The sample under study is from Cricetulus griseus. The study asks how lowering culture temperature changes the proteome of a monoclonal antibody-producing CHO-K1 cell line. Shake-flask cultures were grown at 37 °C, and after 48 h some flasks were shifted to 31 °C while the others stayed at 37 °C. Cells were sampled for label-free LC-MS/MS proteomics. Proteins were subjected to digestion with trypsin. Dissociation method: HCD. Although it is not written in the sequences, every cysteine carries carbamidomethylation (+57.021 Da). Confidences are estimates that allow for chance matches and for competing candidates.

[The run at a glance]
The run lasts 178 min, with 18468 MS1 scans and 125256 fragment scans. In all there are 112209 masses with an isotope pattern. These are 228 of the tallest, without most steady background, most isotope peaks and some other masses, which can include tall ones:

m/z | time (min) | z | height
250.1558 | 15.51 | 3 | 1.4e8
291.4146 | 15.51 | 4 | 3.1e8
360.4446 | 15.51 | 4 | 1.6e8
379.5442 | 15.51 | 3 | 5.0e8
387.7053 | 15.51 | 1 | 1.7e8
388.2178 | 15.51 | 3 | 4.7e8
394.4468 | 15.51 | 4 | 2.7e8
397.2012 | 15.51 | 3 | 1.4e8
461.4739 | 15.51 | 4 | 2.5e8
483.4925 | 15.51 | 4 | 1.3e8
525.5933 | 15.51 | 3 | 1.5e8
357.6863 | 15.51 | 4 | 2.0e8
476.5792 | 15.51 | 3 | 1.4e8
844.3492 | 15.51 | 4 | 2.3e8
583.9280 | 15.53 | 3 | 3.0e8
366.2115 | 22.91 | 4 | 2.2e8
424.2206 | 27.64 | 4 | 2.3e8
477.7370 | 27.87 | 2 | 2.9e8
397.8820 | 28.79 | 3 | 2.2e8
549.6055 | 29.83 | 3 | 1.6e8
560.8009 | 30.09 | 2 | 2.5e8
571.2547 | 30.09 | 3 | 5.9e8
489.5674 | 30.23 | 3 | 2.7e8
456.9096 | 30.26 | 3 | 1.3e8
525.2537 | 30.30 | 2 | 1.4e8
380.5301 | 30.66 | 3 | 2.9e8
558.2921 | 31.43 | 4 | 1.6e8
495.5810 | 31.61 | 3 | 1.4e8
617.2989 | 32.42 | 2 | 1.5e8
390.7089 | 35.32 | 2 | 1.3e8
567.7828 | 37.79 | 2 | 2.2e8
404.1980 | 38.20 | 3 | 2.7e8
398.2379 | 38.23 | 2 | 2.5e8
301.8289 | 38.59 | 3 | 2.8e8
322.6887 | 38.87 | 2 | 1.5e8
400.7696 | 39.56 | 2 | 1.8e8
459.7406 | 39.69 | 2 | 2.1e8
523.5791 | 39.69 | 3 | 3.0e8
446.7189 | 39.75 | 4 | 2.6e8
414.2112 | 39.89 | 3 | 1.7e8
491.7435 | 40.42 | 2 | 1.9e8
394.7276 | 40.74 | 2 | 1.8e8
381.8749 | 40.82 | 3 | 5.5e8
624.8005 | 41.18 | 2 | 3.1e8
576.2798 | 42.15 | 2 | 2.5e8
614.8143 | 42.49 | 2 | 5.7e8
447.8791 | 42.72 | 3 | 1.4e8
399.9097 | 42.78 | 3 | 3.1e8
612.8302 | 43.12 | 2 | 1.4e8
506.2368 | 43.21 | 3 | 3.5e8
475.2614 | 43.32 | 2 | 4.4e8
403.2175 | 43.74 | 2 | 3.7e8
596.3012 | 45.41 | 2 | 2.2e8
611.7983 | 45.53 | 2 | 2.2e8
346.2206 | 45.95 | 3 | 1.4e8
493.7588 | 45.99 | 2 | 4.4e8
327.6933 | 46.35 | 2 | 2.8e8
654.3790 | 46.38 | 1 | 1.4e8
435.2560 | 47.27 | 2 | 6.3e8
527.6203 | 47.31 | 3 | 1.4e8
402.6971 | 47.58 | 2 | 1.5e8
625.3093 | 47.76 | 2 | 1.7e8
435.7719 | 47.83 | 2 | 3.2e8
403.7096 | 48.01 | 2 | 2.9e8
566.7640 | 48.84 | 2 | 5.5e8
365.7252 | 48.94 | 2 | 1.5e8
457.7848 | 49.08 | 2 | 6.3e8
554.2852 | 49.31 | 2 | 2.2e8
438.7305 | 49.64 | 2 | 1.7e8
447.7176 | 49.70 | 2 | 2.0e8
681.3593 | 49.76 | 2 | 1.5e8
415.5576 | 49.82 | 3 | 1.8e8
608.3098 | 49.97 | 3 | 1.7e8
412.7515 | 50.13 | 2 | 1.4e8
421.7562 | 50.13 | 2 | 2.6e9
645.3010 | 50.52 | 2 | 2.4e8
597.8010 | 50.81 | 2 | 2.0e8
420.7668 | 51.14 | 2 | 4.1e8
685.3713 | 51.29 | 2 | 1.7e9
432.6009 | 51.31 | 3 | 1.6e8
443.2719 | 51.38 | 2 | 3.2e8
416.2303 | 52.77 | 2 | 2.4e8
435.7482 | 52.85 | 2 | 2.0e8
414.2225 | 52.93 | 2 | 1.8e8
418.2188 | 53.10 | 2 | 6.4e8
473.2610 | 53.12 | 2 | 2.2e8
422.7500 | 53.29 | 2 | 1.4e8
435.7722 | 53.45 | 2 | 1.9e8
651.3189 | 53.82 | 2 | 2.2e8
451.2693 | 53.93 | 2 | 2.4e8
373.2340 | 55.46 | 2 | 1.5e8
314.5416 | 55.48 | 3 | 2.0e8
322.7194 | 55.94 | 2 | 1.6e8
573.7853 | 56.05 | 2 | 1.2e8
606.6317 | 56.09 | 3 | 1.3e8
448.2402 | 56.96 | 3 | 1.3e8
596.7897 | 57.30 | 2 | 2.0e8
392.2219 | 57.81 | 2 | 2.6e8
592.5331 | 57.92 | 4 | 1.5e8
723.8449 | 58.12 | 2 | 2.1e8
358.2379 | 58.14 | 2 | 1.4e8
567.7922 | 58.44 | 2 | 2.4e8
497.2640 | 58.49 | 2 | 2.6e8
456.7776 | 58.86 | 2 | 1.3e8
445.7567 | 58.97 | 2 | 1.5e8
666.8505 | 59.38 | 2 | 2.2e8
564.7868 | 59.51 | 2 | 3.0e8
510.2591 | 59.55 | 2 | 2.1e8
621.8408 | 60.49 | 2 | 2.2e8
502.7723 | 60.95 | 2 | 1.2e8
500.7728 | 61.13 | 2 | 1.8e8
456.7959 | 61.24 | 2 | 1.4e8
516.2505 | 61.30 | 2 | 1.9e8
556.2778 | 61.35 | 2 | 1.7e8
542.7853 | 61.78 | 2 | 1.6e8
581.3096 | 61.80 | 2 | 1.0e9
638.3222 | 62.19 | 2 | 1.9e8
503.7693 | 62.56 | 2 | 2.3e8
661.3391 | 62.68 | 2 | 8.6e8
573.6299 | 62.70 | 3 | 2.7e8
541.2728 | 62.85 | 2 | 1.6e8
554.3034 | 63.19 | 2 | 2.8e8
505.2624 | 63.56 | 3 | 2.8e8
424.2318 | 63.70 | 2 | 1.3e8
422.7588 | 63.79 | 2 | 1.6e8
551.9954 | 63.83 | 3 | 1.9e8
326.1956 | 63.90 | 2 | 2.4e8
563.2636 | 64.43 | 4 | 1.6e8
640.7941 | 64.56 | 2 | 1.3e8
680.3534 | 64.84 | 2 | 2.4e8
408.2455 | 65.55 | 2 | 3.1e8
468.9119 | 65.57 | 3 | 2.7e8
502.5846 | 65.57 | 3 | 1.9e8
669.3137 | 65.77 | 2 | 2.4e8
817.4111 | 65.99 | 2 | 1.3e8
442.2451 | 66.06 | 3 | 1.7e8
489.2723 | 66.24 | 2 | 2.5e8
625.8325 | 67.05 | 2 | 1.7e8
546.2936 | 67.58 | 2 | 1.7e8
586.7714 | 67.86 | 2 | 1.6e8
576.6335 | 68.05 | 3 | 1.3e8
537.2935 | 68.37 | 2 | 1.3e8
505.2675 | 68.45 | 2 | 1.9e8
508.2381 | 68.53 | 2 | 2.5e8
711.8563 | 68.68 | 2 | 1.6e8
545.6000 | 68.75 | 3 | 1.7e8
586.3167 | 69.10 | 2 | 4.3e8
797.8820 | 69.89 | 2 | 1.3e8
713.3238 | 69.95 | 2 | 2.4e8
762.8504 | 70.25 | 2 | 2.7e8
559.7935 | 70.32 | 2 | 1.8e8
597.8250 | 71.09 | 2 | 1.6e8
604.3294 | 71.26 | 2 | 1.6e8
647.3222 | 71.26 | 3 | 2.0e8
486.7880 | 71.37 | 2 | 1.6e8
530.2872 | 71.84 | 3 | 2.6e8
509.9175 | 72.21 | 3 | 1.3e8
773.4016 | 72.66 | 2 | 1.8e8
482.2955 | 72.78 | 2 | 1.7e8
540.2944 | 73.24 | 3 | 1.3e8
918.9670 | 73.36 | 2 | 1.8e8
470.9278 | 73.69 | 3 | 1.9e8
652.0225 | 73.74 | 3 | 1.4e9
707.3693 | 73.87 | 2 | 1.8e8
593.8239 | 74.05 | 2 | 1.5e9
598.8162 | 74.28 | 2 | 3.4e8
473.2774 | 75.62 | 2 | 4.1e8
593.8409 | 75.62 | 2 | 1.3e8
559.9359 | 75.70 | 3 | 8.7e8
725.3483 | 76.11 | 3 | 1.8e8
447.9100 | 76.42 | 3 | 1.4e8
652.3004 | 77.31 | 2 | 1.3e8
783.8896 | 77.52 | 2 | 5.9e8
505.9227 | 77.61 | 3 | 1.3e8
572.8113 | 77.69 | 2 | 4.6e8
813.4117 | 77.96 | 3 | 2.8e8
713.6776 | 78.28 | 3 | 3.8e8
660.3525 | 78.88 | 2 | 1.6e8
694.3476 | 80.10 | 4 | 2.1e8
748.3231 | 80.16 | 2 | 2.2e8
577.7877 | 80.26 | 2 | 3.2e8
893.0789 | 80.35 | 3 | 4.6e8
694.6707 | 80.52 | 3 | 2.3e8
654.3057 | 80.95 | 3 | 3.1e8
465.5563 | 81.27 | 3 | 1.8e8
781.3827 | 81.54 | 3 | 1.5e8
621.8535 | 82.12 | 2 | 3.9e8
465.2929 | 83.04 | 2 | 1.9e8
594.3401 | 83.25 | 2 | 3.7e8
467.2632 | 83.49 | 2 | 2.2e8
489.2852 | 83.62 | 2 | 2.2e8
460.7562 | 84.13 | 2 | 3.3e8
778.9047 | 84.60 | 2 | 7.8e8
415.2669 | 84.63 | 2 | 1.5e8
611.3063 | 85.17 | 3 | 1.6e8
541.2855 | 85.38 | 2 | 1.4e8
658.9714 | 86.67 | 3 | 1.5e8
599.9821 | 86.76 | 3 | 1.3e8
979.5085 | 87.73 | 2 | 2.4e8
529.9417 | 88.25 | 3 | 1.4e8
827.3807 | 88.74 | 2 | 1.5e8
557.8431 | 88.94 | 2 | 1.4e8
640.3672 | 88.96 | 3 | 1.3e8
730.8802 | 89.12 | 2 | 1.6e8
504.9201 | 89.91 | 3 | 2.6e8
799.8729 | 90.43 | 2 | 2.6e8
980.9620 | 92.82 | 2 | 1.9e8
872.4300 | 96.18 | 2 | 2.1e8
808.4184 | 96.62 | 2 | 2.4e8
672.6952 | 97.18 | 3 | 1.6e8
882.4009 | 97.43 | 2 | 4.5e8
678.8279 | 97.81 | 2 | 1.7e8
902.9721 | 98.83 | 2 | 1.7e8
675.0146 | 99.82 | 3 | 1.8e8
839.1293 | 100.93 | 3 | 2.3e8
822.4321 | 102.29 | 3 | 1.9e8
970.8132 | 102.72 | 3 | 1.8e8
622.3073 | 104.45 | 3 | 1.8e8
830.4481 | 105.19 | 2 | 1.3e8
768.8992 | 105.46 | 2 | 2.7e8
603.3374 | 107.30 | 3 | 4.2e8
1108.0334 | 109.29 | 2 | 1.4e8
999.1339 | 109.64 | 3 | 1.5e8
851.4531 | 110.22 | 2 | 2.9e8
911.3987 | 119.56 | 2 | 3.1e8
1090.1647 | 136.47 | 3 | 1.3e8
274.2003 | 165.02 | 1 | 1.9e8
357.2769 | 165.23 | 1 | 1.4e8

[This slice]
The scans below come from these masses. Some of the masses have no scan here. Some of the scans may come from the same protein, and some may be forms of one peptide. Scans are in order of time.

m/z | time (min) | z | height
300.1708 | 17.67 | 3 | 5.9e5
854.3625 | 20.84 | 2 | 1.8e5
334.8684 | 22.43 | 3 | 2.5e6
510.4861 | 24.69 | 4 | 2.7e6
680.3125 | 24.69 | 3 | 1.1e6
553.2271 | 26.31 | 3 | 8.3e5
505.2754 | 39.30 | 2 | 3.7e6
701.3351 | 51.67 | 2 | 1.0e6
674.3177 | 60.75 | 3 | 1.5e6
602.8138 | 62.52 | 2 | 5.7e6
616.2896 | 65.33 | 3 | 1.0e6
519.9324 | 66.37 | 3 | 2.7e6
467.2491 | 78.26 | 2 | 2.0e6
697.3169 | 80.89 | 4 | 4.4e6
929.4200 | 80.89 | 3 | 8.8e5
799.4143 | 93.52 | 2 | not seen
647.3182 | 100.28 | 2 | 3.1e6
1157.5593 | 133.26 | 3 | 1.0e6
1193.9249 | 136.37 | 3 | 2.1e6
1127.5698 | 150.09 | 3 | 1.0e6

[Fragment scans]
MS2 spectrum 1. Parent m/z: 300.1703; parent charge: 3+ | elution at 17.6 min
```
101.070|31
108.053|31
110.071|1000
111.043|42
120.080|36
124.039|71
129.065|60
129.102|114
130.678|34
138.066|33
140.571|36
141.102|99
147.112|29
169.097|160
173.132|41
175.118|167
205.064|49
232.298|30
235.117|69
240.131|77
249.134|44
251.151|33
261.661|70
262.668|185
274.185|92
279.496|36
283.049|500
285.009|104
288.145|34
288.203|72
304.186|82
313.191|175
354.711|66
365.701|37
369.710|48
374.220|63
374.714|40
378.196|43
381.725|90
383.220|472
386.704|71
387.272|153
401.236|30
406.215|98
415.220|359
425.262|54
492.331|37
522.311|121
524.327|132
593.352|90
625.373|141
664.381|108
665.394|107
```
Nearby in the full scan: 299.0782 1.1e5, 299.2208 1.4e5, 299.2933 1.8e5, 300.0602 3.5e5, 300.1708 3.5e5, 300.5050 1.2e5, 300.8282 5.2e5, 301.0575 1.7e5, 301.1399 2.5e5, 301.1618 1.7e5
Ion assignments: 110.071 (imm. H); 175.118 (y1); 235.117 (b2); 240.131 (int(PAA)); 261.661 (y4++); 288.145 (b3-H2O); 288.203 (y2); 425.262 (y3); 522.311 (y4); 593.352 (y5); 664.381 (y6)
Potential peptides: {"HPAAPHLR": "99%"}
Source protein: Peroxisomal N(1)-acetyl-spermine/spermidine oxidase (Paox, A0A9J7FTU9)

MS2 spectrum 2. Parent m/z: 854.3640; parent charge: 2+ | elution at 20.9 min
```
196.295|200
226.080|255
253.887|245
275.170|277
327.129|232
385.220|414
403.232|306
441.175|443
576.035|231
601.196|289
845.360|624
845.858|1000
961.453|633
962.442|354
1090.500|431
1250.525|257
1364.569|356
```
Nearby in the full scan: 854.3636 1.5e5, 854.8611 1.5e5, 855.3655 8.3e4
Ion assignments: 275.170 (y2); 327.129 (b4-NH3); 385.220 (y3-H2O); 403.232 (y3); 441.175 (b5-NH3); 601.196 (b6-NH3); 845.360 (p-H2O++); 845.858 (p-H2O++ iso1); 961.453 (y8); 1090.500 (y9); 1250.525 (y10); 1364.569 (y11)
Potential peptides: {"QSGANCESEENVQQK": "90%"}
Source protein: LAS1-like (S. cerevisiae) (A0A8C2N2S0)

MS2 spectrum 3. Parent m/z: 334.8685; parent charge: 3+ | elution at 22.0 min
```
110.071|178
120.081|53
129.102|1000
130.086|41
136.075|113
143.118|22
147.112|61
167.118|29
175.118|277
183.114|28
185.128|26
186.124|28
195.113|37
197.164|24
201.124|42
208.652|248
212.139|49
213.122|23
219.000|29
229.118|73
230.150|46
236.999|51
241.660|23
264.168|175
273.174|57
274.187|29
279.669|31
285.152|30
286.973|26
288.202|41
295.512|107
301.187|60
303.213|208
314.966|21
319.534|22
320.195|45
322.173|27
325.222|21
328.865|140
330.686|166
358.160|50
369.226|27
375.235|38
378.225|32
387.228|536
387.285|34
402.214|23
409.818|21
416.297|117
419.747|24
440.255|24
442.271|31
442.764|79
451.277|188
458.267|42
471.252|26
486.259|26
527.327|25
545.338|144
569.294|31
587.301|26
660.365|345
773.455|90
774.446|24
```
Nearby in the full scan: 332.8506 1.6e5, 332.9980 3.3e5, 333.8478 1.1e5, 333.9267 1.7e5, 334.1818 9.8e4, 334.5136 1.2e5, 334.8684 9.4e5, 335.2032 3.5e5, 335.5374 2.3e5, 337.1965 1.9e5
Ion assignments: 175.118 (y1); 201.124 (int(LD-CO)); 208.652 (y3++); 212.139 (b2-H2O); 213.122 (b2-NH3); 229.118 (int(LD)); 230.150 (b2); 264.168 (y4-H2O++); 273.174 (y4++); 285.152 (b5-H2O++); 301.187 (y7+++); 303.213 (y2); 322.173 (y5-NH3++); 325.222 (b3-H2O); 328.865 (p-H2O+++); 330.686 (y5++); 358.160 (int(LDE)); 378.225 (y6-H2O++); 387.228 (y6++); 416.297 (y3); 442.271 (y7-H2O++); 442.764 (y7-NH3++); 451.277 (y7++); 486.259 (int(KLDE)); 527.327 (y4-H2O); 545.338 (y4); 569.294 (b5-H2O); 587.301 (b5); 660.365 (y5); 773.455 (y6)
Potential peptides: {"TKLDELKR": "90%"}

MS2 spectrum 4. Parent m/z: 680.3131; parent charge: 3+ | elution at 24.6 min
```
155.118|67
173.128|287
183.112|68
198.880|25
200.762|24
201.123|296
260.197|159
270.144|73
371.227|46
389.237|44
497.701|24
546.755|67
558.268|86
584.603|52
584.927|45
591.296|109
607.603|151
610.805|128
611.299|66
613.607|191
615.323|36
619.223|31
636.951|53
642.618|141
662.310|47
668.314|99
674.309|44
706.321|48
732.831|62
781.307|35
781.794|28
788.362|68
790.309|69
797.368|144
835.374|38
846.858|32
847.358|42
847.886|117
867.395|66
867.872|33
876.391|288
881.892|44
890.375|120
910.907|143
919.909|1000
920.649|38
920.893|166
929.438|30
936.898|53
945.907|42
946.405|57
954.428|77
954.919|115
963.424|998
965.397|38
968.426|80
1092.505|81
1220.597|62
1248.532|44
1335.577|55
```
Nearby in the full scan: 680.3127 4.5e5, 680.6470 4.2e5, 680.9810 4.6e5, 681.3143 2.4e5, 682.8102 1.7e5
Ion assignments: 173.128 (a2); 183.112 (b2-H2O); 201.123 (b2); 260.197 (y2); 270.144 (b3-H2O); 371.227 (y3-H2O); 389.237 (y3); 546.755 (y9++); 591.296 (y5); 610.805 (y10++); 613.607 (y16+++); 642.618 (y17+++); 668.314 (y11++); 674.309 (p-H2O+++); 706.321 (y6); 732.831 (y12++); 788.362 (y13-H2O++); 797.368 (y13++); 835.374 (y7); 847.886 (y14++); 867.395 (y15-H2O++); 867.872 (y15-NH3++); 876.391 (y15++); 890.375 (b16++); 910.907 (y16-H2O++); 919.909 (y16++); 946.405 (y8-H2O); 954.428 (y17-H2O++); 954.919 (y17-NH3++); 963.424 (y17++); 1092.505 (y9); 1220.597 (y10)
Potential peptides: {"LSSGTEEDKKEEDSDEIK": "99%"}
Source protein: Cysteine and histidine-rich domain-containing protein 1 (Chordc1, G3I8H9)

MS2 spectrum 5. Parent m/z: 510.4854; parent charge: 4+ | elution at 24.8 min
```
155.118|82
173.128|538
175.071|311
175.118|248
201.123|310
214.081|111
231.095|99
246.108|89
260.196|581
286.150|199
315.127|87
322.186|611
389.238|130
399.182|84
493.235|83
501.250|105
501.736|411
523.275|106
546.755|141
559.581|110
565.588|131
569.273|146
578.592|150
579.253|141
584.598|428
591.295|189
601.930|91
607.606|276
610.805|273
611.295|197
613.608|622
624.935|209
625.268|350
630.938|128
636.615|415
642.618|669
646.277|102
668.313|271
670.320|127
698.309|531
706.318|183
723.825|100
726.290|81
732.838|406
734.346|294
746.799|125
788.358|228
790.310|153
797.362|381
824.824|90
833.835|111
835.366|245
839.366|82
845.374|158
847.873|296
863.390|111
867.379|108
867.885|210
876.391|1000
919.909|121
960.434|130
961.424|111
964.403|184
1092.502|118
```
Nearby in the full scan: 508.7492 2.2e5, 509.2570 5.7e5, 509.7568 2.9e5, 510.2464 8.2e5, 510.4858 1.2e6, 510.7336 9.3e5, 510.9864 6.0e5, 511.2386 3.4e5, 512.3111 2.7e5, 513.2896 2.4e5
The same neutral mass as scan 4, in a different charge state and at about the same time. Shared peaks include scan 4's y11++, y12++, y13++, y14++, y15++, y16++, y16+++ and y17+++.
Ion assignments: 173.128 (a2); 175.071 (int(SS)); 201.123 (b2); 231.095 (int(TE)); 246.108 (int(SGT)); 260.196 (y2); 389.238 (y3); 546.755 (y9++); 565.588 (y14+++); 584.598 (y15+++); 591.295 (y5); 610.805 (y10++); 613.608 (y16+++); 642.618 (y17+++); 668.313 (y11++); 706.318 (y6); 723.825 (y12-H2O++); 732.838 (y12++); 788.358 (y13-H2O++); 797.362 (y13++); 835.366 (y7); 839.366 (y14-NH3++); 847.873 (y14++); 867.379 (y15-H2O++); 867.885 (y15-NH3++); 876.391 (y15++); 919.909 (y16++); 964.403 (y8); 1092.502 (y9)
Potential peptides: {"LSSGTEEDKKEEDSDEIK": "99%"}
Source protein: Cysteine and histidine-rich domain-containing protein 1 (Chordc1, G3I8H9)

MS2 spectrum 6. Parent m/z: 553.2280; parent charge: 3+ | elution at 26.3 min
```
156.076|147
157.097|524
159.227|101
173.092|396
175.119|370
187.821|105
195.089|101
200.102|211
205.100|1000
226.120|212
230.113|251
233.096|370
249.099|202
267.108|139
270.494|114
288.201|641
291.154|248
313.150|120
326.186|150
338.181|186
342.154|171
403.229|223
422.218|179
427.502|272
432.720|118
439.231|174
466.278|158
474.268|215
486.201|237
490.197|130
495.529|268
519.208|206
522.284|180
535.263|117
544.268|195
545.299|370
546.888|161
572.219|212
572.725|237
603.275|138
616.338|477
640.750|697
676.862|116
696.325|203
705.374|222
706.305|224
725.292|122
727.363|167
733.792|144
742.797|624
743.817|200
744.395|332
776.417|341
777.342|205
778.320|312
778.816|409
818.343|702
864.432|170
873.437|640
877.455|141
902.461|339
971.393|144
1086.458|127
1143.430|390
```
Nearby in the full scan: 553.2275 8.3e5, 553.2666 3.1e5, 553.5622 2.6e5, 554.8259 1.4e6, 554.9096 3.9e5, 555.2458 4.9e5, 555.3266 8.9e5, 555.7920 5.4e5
Ion assignments: 173.092 (b2); 175.119 (y1); 230.113 (b3); 291.154 (y4++); 338.181 (y2); 342.154 (int(GFH)); 466.278 (y3); 486.201 (y7++); 495.529 (y12+++); 519.208 (y13+++); 546.888 (p-H2O+++); 572.219 (y9++); 572.725 (y9++ iso1); 640.750 (y10++); 696.325 (y5); 733.792 (y12-H2O++); 742.797 (y12++); 778.320 (y13++); 778.816 (y13++ iso1); 971.393 (y7); 1143.430 (y9)
Potential peptides: {"TAGFHGDCDDDKYR isolated at M+1": "99%"}
Source protein: Zinc finger protein-like 1 (Zfpl1, A0A9J7FNE3)

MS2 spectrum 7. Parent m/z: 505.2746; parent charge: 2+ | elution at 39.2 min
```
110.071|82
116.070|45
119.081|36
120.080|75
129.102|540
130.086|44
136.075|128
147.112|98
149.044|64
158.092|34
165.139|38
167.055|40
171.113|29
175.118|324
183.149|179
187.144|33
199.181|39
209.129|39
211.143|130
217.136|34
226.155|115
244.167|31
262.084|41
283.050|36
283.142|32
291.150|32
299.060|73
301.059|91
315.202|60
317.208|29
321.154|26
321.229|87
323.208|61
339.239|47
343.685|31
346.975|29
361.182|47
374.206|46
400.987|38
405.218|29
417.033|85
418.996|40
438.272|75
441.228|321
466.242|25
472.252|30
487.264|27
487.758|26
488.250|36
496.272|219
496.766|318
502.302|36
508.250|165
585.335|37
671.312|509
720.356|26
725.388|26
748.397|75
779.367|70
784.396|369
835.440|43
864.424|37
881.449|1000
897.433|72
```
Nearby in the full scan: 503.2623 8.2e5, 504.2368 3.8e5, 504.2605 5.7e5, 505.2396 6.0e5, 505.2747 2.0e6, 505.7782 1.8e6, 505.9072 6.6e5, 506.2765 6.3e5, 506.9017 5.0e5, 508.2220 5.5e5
Ion assignments: no assignments
Potential peptides: not identified

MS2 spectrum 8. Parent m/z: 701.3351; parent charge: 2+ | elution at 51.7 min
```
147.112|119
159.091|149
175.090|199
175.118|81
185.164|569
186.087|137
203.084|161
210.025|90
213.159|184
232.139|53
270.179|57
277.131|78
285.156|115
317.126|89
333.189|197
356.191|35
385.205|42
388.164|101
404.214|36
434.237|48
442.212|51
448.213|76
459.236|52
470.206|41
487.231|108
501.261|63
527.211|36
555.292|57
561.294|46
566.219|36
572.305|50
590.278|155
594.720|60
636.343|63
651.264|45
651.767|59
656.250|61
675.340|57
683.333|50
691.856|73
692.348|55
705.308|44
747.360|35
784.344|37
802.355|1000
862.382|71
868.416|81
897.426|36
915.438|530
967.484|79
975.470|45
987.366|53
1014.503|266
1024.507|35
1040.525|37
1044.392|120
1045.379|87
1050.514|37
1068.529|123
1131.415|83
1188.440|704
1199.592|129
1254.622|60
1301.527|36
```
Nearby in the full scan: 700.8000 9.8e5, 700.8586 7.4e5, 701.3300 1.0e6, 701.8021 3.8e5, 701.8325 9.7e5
Ion assignments: 147.112 (y1); 175.090 (a2); 203.084 (b2); 285.156 (int(GQV)); 317.126 (int(MGQ)); 388.164 (b4); 404.214 (y3); 459.236 (a5); 470.206 (b5-NH3); 487.231 (b5); 527.211 (int(PDGEQ)); 590.278 (y5); 656.250 (int(PDGEQE)); 705.308 (y6); 784.344 (y7-H2O); 802.355 (y7); 897.426 (y8-H2O); 915.438 (y8); 1014.503 (y9); 1199.592 (y11)
Potential peptides: {"AMGQVLPDGEQEK": "99%"}
Source protein: LAS1-like (S. cerevisiae) (A0A8C2N2S0)
Another precursor seems to contribute: ELRPNEEVTWK/2 at m/z 700.86, with 333.189 (y2); 434.237 (y3); 868.416 (b7); 967.484 (b8); 1068.529 (b9)

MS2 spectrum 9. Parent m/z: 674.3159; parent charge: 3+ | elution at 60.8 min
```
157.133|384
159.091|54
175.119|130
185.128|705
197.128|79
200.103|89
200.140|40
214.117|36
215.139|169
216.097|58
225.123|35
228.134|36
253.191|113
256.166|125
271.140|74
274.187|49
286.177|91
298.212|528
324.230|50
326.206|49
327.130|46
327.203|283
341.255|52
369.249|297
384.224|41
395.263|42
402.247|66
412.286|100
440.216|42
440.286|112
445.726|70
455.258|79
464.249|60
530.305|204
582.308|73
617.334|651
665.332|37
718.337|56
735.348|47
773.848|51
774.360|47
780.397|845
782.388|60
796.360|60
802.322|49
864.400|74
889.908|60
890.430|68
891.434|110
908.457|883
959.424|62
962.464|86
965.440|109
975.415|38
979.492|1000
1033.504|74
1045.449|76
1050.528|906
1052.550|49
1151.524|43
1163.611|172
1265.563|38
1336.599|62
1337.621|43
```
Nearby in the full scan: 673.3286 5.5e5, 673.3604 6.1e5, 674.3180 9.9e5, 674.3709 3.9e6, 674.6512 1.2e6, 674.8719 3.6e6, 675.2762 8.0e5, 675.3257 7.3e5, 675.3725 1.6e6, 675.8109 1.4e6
Ion assignments: 159.091 (imm. W); 215.139 (a2); 225.123 (b2-H2O); 440.216 (b4-H2O); 718.337 (y12++); 735.348 (y6); 773.848 (y13-NH3++); 864.400 (y7); 889.908 (y15++); 965.440 (y8); 1151.524 (y9); 1265.563 (y10); 1336.599 (y11)
Potential peptides: {"EISQQVANWTEDEDTKK": "90%"}
Source protein: Peroxisomal N(1)-acetyl-spermine/spermidine oxidase (Paox, A0A9J7FTU9)
Another precursor seems to contribute: ALIAAQYSGAQVR/2 at m/z 674.37, with 175.119 (y1); 185.128 (b2); 274.187 (y2); 298.212 (b3); 369.249 (b4); 402.247 (y3); 440.286 (b5); 530.305 (y5); 617.334 (y6); 780.397 (y7); 908.457 (y8); 979.492 (y9); 1050.528 (y10); 1163.611 (y11)

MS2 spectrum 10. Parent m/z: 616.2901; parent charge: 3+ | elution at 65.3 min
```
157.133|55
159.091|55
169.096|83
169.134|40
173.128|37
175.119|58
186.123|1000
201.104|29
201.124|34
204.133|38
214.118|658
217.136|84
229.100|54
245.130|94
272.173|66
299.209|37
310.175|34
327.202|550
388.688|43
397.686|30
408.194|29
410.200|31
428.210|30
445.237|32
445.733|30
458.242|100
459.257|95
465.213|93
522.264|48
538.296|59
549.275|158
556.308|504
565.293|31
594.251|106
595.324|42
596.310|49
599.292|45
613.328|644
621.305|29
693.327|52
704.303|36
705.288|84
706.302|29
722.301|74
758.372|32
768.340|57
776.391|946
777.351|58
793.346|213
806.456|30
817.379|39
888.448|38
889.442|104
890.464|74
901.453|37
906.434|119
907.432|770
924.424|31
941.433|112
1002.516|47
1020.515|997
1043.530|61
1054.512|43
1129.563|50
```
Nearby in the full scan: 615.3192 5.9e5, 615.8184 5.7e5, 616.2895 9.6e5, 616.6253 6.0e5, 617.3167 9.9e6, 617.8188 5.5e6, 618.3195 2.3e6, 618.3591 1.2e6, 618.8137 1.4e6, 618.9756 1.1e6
Ion assignments: 388.688 (b7-H2O++); 397.686 (b7++); 408.194 (y3); 465.213 (y4); 594.251 (y5); 693.327 (b6); 704.303 (y6-H2O); 705.288 (y6-NH3); 722.301 (y6); 777.351 (b7-NH3); 793.346 (y7); 906.434 (y8); 924.424 (b8-NH3); 941.433 (b8); 1054.512 (b9)
Potential peptides: {"KTSDFNTFLAQEGCTK": "90%"}
Source protein: Cysteine and histidine-rich domain-containing protein 1 (Chordc1, G3I8H9)

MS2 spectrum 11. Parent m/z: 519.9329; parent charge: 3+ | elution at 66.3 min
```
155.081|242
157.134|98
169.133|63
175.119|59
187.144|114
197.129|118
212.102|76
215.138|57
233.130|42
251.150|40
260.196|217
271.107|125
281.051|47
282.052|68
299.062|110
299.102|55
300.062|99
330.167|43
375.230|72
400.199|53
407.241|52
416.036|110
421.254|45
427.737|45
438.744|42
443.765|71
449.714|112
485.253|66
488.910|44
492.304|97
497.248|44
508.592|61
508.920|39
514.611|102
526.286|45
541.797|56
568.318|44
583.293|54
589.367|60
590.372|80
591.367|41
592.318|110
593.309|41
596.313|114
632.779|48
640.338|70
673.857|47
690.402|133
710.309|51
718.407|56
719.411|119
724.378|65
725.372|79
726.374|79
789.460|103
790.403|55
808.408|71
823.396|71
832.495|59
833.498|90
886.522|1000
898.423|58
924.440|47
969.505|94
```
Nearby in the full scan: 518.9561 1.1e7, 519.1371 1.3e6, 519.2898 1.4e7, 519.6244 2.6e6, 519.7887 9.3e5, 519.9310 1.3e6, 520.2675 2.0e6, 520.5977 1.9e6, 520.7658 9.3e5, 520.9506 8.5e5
Ion assignments: 212.102 (b2); 260.196 (y2); 375.230 (y3); 427.737 (y7++); 485.253 (y8++); 541.797 (y9++); 583.293 (b10-H2O++); 592.318 (y10++); 640.338 (y5); 673.857 (y11++); 969.505 (y8)
Potential peptides: {"NPYTLDTLHQDLK": "99%"}
Source protein: LAS1-like (S. cerevisiae) (A0A8C2N2S0)

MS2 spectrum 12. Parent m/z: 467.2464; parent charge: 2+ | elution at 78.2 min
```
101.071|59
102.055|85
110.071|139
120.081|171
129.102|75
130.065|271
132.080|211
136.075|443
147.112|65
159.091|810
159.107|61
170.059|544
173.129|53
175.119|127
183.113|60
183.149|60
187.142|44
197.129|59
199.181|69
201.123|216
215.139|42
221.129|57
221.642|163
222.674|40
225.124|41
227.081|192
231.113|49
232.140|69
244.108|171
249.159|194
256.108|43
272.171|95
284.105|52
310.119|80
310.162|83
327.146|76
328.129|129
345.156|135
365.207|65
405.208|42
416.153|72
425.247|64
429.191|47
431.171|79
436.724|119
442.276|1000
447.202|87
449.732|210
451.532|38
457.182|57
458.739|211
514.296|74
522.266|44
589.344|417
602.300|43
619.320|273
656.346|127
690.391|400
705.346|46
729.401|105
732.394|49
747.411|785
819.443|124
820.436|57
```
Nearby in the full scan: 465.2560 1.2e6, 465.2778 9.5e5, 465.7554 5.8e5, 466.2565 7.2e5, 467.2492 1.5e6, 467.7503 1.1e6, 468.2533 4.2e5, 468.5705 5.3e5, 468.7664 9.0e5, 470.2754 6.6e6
Ion assignments: 120.081 (imm. F); 159.091 (imm. W); 175.119 (y1); 221.642 (y4++); 232.140 (y2); 244.108 (b2); 327.146 (b3-H2O); 345.156 (b3); 365.207 (y7-H2O++); 425.247 (y4-NH3); 442.276 (y4); 458.739 (p-NH3++); 589.344 (y5); 690.391 (y6); 729.401 (y7-H2O); 747.411 (y7)
Potential peptides: {"WGTFPIGR": "90%"}
Source protein: LAS1-like (S. cerevisiae) (A0A8C2N2S0)

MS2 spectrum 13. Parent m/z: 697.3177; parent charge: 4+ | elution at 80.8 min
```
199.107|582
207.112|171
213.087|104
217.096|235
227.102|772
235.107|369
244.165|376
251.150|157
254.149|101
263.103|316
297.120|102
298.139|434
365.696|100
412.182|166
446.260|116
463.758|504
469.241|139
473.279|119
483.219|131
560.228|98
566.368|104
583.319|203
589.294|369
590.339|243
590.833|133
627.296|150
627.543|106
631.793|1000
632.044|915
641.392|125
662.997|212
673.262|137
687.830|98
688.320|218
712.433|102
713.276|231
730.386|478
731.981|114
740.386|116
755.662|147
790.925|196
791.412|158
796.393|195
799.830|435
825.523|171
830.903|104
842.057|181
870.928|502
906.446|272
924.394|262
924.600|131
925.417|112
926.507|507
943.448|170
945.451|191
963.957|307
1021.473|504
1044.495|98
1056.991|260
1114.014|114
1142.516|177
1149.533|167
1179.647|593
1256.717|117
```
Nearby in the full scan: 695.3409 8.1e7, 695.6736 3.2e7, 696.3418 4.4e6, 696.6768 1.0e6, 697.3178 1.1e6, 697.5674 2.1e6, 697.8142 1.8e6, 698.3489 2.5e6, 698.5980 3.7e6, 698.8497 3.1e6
Ion assignments: 235.107 (a2); 254.149 (int(PGV)); 263.103 (b2); 298.139 (int(PEA)); 365.696 (y6++); 412.182 (int(PEAN)); 446.260 (y4); 463.758 (y8++); 483.219 (int(PEANA)); 560.228 (b5); 583.319 (y5); 631.793 (y23++++); 632.044 (y23++++ iso1); 730.386 (y6); 740.386 (y13++); 842.057 (y23+++); 870.928 (y15++); 906.446 (y16++); 926.507 (y8); 963.957 (y17++); 1021.473 (y18++); 1056.991 (y19++); 1114.014 (y20++); 1149.533 (y21++); 1179.647 (y11)
Potential peptides: {"FDPEANADDACTYHPGVPVFHDALK": "99%"}
Source protein: Cysteine and histidine-rich domain-containing protein 1 (Chordc1, G3I8H9)
Another precursor seems to contribute: TPNGVVLAPVQLGK/2 at m/z 696.91, with 199.107 (b2); 469.241 (b5); 641.392 (y6); 712.433 (y7); 825.523 (y8)

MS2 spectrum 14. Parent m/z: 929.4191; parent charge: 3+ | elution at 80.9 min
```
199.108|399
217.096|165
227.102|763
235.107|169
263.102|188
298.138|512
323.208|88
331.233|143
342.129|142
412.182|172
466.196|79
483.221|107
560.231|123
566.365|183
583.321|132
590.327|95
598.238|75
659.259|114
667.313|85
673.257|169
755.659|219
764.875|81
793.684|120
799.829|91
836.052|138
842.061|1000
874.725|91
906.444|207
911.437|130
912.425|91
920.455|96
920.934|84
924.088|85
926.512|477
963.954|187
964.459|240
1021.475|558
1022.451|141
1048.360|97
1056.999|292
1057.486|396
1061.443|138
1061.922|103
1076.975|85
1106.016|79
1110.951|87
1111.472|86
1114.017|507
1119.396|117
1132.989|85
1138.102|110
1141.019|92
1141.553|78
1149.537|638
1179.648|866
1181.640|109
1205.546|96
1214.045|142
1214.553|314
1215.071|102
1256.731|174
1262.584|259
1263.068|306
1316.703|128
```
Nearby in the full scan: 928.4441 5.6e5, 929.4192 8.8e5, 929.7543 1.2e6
The same neutral mass as scan 13, at another charge and at about the same time. Recurring here: that scan's y8, y11, y16++, y17++, y18++, y19++, y20++ and y21++.
Ion assignments: 235.107 (a2); 263.102 (b2); 298.138 (int(PEA)); 331.233 (y3); 342.129 (int(DPE)); 412.182 (int(PEAN)); 483.221 (int(PEANA)); 560.231 (b5); 583.321 (y5); 590.327 (y11++); 667.313 (int(PVFHDA)); 906.444 (y16++); 926.512 (y8); 963.954 (y17++); 964.459 (y17++ iso1); 1021.475 (y18++); 1056.999 (y19++); 1114.017 (y20++); 1141.019 (y21-NH3++); 1149.537 (y21++); 1179.648 (y11); 1205.546 (y22-NH3++); 1214.045 (y22++); 1214.553 (y22++ iso1); 1262.584 (y23++); 1316.703 (y12)
Potential peptides: {"FDPEANADDACTYHPGVPVFHDALK": "99%"}
Source protein: Cysteine and histidine-rich domain-containing protein 1 (Chordc1, G3I8H9)

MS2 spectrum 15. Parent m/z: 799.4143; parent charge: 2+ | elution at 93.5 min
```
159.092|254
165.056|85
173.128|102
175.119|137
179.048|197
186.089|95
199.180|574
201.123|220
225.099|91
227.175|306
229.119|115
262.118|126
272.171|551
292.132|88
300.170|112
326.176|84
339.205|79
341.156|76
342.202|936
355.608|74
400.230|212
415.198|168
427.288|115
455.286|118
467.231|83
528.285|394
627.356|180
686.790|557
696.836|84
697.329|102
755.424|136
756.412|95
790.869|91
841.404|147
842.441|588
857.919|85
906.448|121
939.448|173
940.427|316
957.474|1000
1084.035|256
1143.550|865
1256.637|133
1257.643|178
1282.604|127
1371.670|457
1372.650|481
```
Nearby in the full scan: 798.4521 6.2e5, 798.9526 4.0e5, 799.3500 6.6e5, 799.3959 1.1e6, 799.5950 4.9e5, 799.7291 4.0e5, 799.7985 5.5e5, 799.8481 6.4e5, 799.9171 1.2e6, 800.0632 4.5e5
Ion assignments: 159.092 (imm. W); 175.119 (y1); 199.180 (a2); 201.123 (int(ID-CO)); 227.175 (b2); 229.119 (int(ID)); 272.171 (y2); 300.170 (int(LW)); 342.202 (b3); 400.230 (y3); 415.198 (int(DLW)); 427.288 (a4); 455.286 (b4); 528.285 (y4); 627.356 (y5); 842.441 (y7); 957.474 (y8); 1143.550 (y9); 1256.637 (y10); 1257.643 (y10 iso1); 1371.670 (y11)
Potential peptides: {"LIDLWDSQVQQPR": "99%"}
Source protein: Peroxisomal N(1)-acetyl-spermine/spermidine oxidase (Paox, A0A9J7FTU9)

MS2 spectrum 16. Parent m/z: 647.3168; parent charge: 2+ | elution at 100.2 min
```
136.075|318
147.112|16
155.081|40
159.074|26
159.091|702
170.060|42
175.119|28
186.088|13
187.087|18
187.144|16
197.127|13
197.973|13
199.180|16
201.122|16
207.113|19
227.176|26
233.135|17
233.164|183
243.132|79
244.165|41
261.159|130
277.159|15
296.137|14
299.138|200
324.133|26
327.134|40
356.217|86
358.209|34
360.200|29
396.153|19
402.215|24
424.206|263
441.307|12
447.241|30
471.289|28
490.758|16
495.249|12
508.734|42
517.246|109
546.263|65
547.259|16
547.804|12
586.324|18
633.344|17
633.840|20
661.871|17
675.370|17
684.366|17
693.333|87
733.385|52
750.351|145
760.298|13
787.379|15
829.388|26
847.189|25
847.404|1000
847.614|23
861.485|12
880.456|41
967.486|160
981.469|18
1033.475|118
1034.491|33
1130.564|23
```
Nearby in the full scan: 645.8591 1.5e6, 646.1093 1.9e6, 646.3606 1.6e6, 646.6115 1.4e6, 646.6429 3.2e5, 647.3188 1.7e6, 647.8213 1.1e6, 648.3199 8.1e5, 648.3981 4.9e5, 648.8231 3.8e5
Ion assignments: 155.081 (int(PG)); 159.091 (imm. W); 175.119 (y1); 186.088 (int(NA)); 233.164 (a2); 261.159 (b2); 360.200 (y3); 424.206 (y8++); 447.241 (b3); 508.734 (y9-NH3++); 517.246 (y9++); 546.263 (y5); 693.333 (y6); 750.351 (y7); 829.388 (y8-H2O); 847.404 (y8); 1033.475 (y9)
Potential peptides: {"FLWPGFGENAR": "99%"}
Source protein: Phosphoenolpyruvate carboxykinase [GTP], mitochondrial (A0A8C2QNK4)

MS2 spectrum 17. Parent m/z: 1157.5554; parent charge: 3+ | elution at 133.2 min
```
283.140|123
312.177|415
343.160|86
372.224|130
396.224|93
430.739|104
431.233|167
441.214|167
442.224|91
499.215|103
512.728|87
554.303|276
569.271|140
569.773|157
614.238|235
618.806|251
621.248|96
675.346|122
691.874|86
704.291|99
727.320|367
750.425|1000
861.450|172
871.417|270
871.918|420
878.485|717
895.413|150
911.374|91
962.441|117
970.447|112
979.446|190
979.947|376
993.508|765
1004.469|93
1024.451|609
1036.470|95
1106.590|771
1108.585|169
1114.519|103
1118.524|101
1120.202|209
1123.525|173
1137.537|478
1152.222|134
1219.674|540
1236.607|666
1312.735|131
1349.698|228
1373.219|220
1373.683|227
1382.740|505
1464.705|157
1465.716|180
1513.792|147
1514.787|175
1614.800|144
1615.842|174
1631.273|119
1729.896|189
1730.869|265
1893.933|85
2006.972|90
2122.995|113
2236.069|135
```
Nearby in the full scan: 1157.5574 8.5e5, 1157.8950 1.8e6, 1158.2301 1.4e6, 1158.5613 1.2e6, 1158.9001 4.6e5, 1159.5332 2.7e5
Ion assignments: 283.140 (int(PGQ)); 312.177 (y2); 343.160 (int(LDN)); 396.224 (b4); 430.739 (y7-H2O++); 431.233 (y7-NH3++); 441.214 (y3); 499.215 (int(PGQTD)); 554.303 (y4); 614.238 (int(PGQTDD)); 691.874 (y11++); 727.320 (b7); 750.425 (y6); 861.450 (y7-NH3); 878.485 (y7); 895.413 (b9); 993.508 (y8); 1024.451 (b10); 1106.590 (y9); 1137.537 (b11); 1219.674 (y10); 1236.607 (b12); 1349.698 (b13); 1382.740 (y11); 1464.705 (b14); 1465.716 (b14 iso1); 1513.792 (y12); 1514.787 (y12 iso1); 2006.972 (y16)
Potential peptides: {"IPGQTDDPAELVLDNYDTMYLLDQPVLEHR": "65%", "PIGQTDDPAELVLDNYDTMYLLDQPVLEHR": "30%"}
Source protein: LAS1-like (S. cerevisiae) (A0A8C2N2S0), if the peptide is right

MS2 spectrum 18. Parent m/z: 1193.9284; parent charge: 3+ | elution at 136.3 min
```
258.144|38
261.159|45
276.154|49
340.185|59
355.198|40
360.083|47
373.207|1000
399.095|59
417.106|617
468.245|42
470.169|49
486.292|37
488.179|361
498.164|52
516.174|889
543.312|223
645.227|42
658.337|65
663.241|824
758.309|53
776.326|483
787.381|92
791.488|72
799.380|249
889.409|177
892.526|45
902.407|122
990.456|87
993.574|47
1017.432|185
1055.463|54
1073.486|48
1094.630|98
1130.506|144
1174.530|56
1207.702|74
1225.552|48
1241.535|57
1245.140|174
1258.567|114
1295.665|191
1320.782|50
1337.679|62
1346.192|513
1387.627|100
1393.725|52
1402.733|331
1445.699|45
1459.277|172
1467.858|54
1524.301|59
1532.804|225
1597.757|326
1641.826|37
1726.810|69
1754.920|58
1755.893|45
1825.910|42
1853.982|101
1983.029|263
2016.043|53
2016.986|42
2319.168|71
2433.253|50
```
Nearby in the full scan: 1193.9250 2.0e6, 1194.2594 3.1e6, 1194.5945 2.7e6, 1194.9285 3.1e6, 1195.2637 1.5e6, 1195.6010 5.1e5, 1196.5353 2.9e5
Ion assignments: no assignments
Potential peptides: no peptide assigned

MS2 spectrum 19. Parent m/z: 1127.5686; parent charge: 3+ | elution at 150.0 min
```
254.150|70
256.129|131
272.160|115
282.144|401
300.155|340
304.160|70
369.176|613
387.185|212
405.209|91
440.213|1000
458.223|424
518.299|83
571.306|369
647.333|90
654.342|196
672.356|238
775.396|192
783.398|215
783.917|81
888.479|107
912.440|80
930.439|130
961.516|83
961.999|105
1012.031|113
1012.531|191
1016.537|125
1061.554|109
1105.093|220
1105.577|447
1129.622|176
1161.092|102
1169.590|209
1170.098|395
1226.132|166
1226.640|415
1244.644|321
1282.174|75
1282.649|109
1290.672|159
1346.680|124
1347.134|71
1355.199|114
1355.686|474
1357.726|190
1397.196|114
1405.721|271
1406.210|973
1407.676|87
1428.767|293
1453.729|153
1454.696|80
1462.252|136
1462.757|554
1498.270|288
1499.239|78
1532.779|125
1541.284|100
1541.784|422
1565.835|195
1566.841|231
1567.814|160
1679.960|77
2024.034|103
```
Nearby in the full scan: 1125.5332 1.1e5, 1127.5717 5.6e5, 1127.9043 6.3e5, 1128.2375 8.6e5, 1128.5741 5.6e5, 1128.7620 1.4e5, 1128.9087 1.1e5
Ion assignments: 272.160 (a3); 282.144 (b3-H2O); 300.155 (b3); 304.160 (y2); 369.176 (b4-H2O); 387.185 (b4); 405.209 (y3); 440.213 (b5-H2O); 458.223 (b5); 518.299 (y4); 571.306 (b6); 647.333 (y5); 654.342 (b7-H2O); 672.356 (b7); 775.396 (y6); 783.398 (b8-H2O); 888.479 (y7); 912.440 (b9-H2O); 930.439 (b9); 961.516 (y16++); 1012.031 (y17++); 1012.531 (y17++ iso1); 1016.537 (y8); 1061.554 (y18++); 1105.093 (y19++); 1129.622 (y9); 1161.092 (y20-NH3++); 1169.590 (y20++); 1170.098 (y20++ iso1); 1226.132 (y21++); 1226.640 (y10-H2O); 1244.644 (y10); 1290.672 (y22++); 1346.680 (y23-NH3++); 1355.199 (y23++); 1357.726 (y11); 1397.196 (y24-NH3++); 1405.721 (y24++); 1428.767 (y12); 1453.729 (y25-NH3++); 1462.252 (y25++); 1532.779 (y27-NH3++); 1541.284 (y27++); 1565.835 (y13); 1566.841 (y13 iso1)
Potential peptides: {"(+42.01)-ASVSALTEELESVTNELHAIDIQIQELTER": "99%"}
Source protein: ATP-dependent DNA helicase (Recql, G3HH18)

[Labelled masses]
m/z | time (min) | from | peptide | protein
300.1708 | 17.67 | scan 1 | HPAAPHLR | Paox
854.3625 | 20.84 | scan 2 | QSGANCESEENVQQK | LAS1-like (S. cerevisiae) (A0A8C2N2S0)
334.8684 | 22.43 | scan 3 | TKLDELKR | -
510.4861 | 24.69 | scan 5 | LSSGTEEDKKEEDSDEIK | Chordc1
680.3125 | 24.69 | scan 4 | LSSGTEEDKKEEDSDEIK | Chordc1
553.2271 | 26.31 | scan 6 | TAGFHGDCDDDKYR isolated at M+1 | Zfpl1
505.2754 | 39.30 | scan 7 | unknown | -
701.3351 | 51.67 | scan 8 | AMGQVLPDGEQEK | LAS1-like (S. cerevisiae) (A0A8C2N2S0)
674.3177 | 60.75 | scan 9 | EISQQVANWTEDEDTKK | Paox
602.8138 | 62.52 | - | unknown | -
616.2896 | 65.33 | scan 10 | KTSDFNTFLAQEGCTK | Chordc1
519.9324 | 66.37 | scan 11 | NPYTLDTLHQDLK | LAS1-like (S. cerevisiae) (A0A8C2N2S0)
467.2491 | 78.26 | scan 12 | WGTFPIGR | LAS1-like (S. cerevisiae) (A0A8C2N2S0)
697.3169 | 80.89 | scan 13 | FDPEANADDACTYHPGVPVFHDALK | Chordc1
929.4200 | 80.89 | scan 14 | FDPEANADDACTYHPGVPVFHDALK | Chordc1
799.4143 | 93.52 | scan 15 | LIDLWDSQVQQPR | Paox
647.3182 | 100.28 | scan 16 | FLWPGFGENAR | Phosphoenolpyruvate carboxykinase [GTP], mitochondrial (A0A8C2QNK4)
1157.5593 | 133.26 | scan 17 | IPGQTDDPAELVLDNYDTMYLLDQPVLEHR (uncertain) | LAS1-like (S. cerevisiae) (A0A8C2N2S0), if the peptide is right
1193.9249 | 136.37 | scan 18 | unknown | -
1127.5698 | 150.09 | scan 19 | (+42.01)-ASVSALTEELESVTNELHAIDIQIQELTER | Recql

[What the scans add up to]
- Scans 1, 9 and 15: 3 peptides of Peroxisomal N(1)-acetyl-spermine/spermidine oxidase (Paox, A0A9J7FTU9). These scans cover residues 27-34, 154-170 and 488-500 of its 503 residues.
- Scans 2, 8, 11 and 12: 4 peptides of LAS1-like (S. cerevisiae) (A0A8C2N2S0). These scans cover residues 471-483, 512-539 and 663-670 of its 753 residues. Scan 17 may belong here too.
- Scans 4, 5, 10, 13 and 14: 3 peptides of Cysteine and histidine-rich domain-containing protein 1 (Chordc1, G3I8H9). These scans cover residues 14-38, 135-152 and 198-213 of its 332 residues.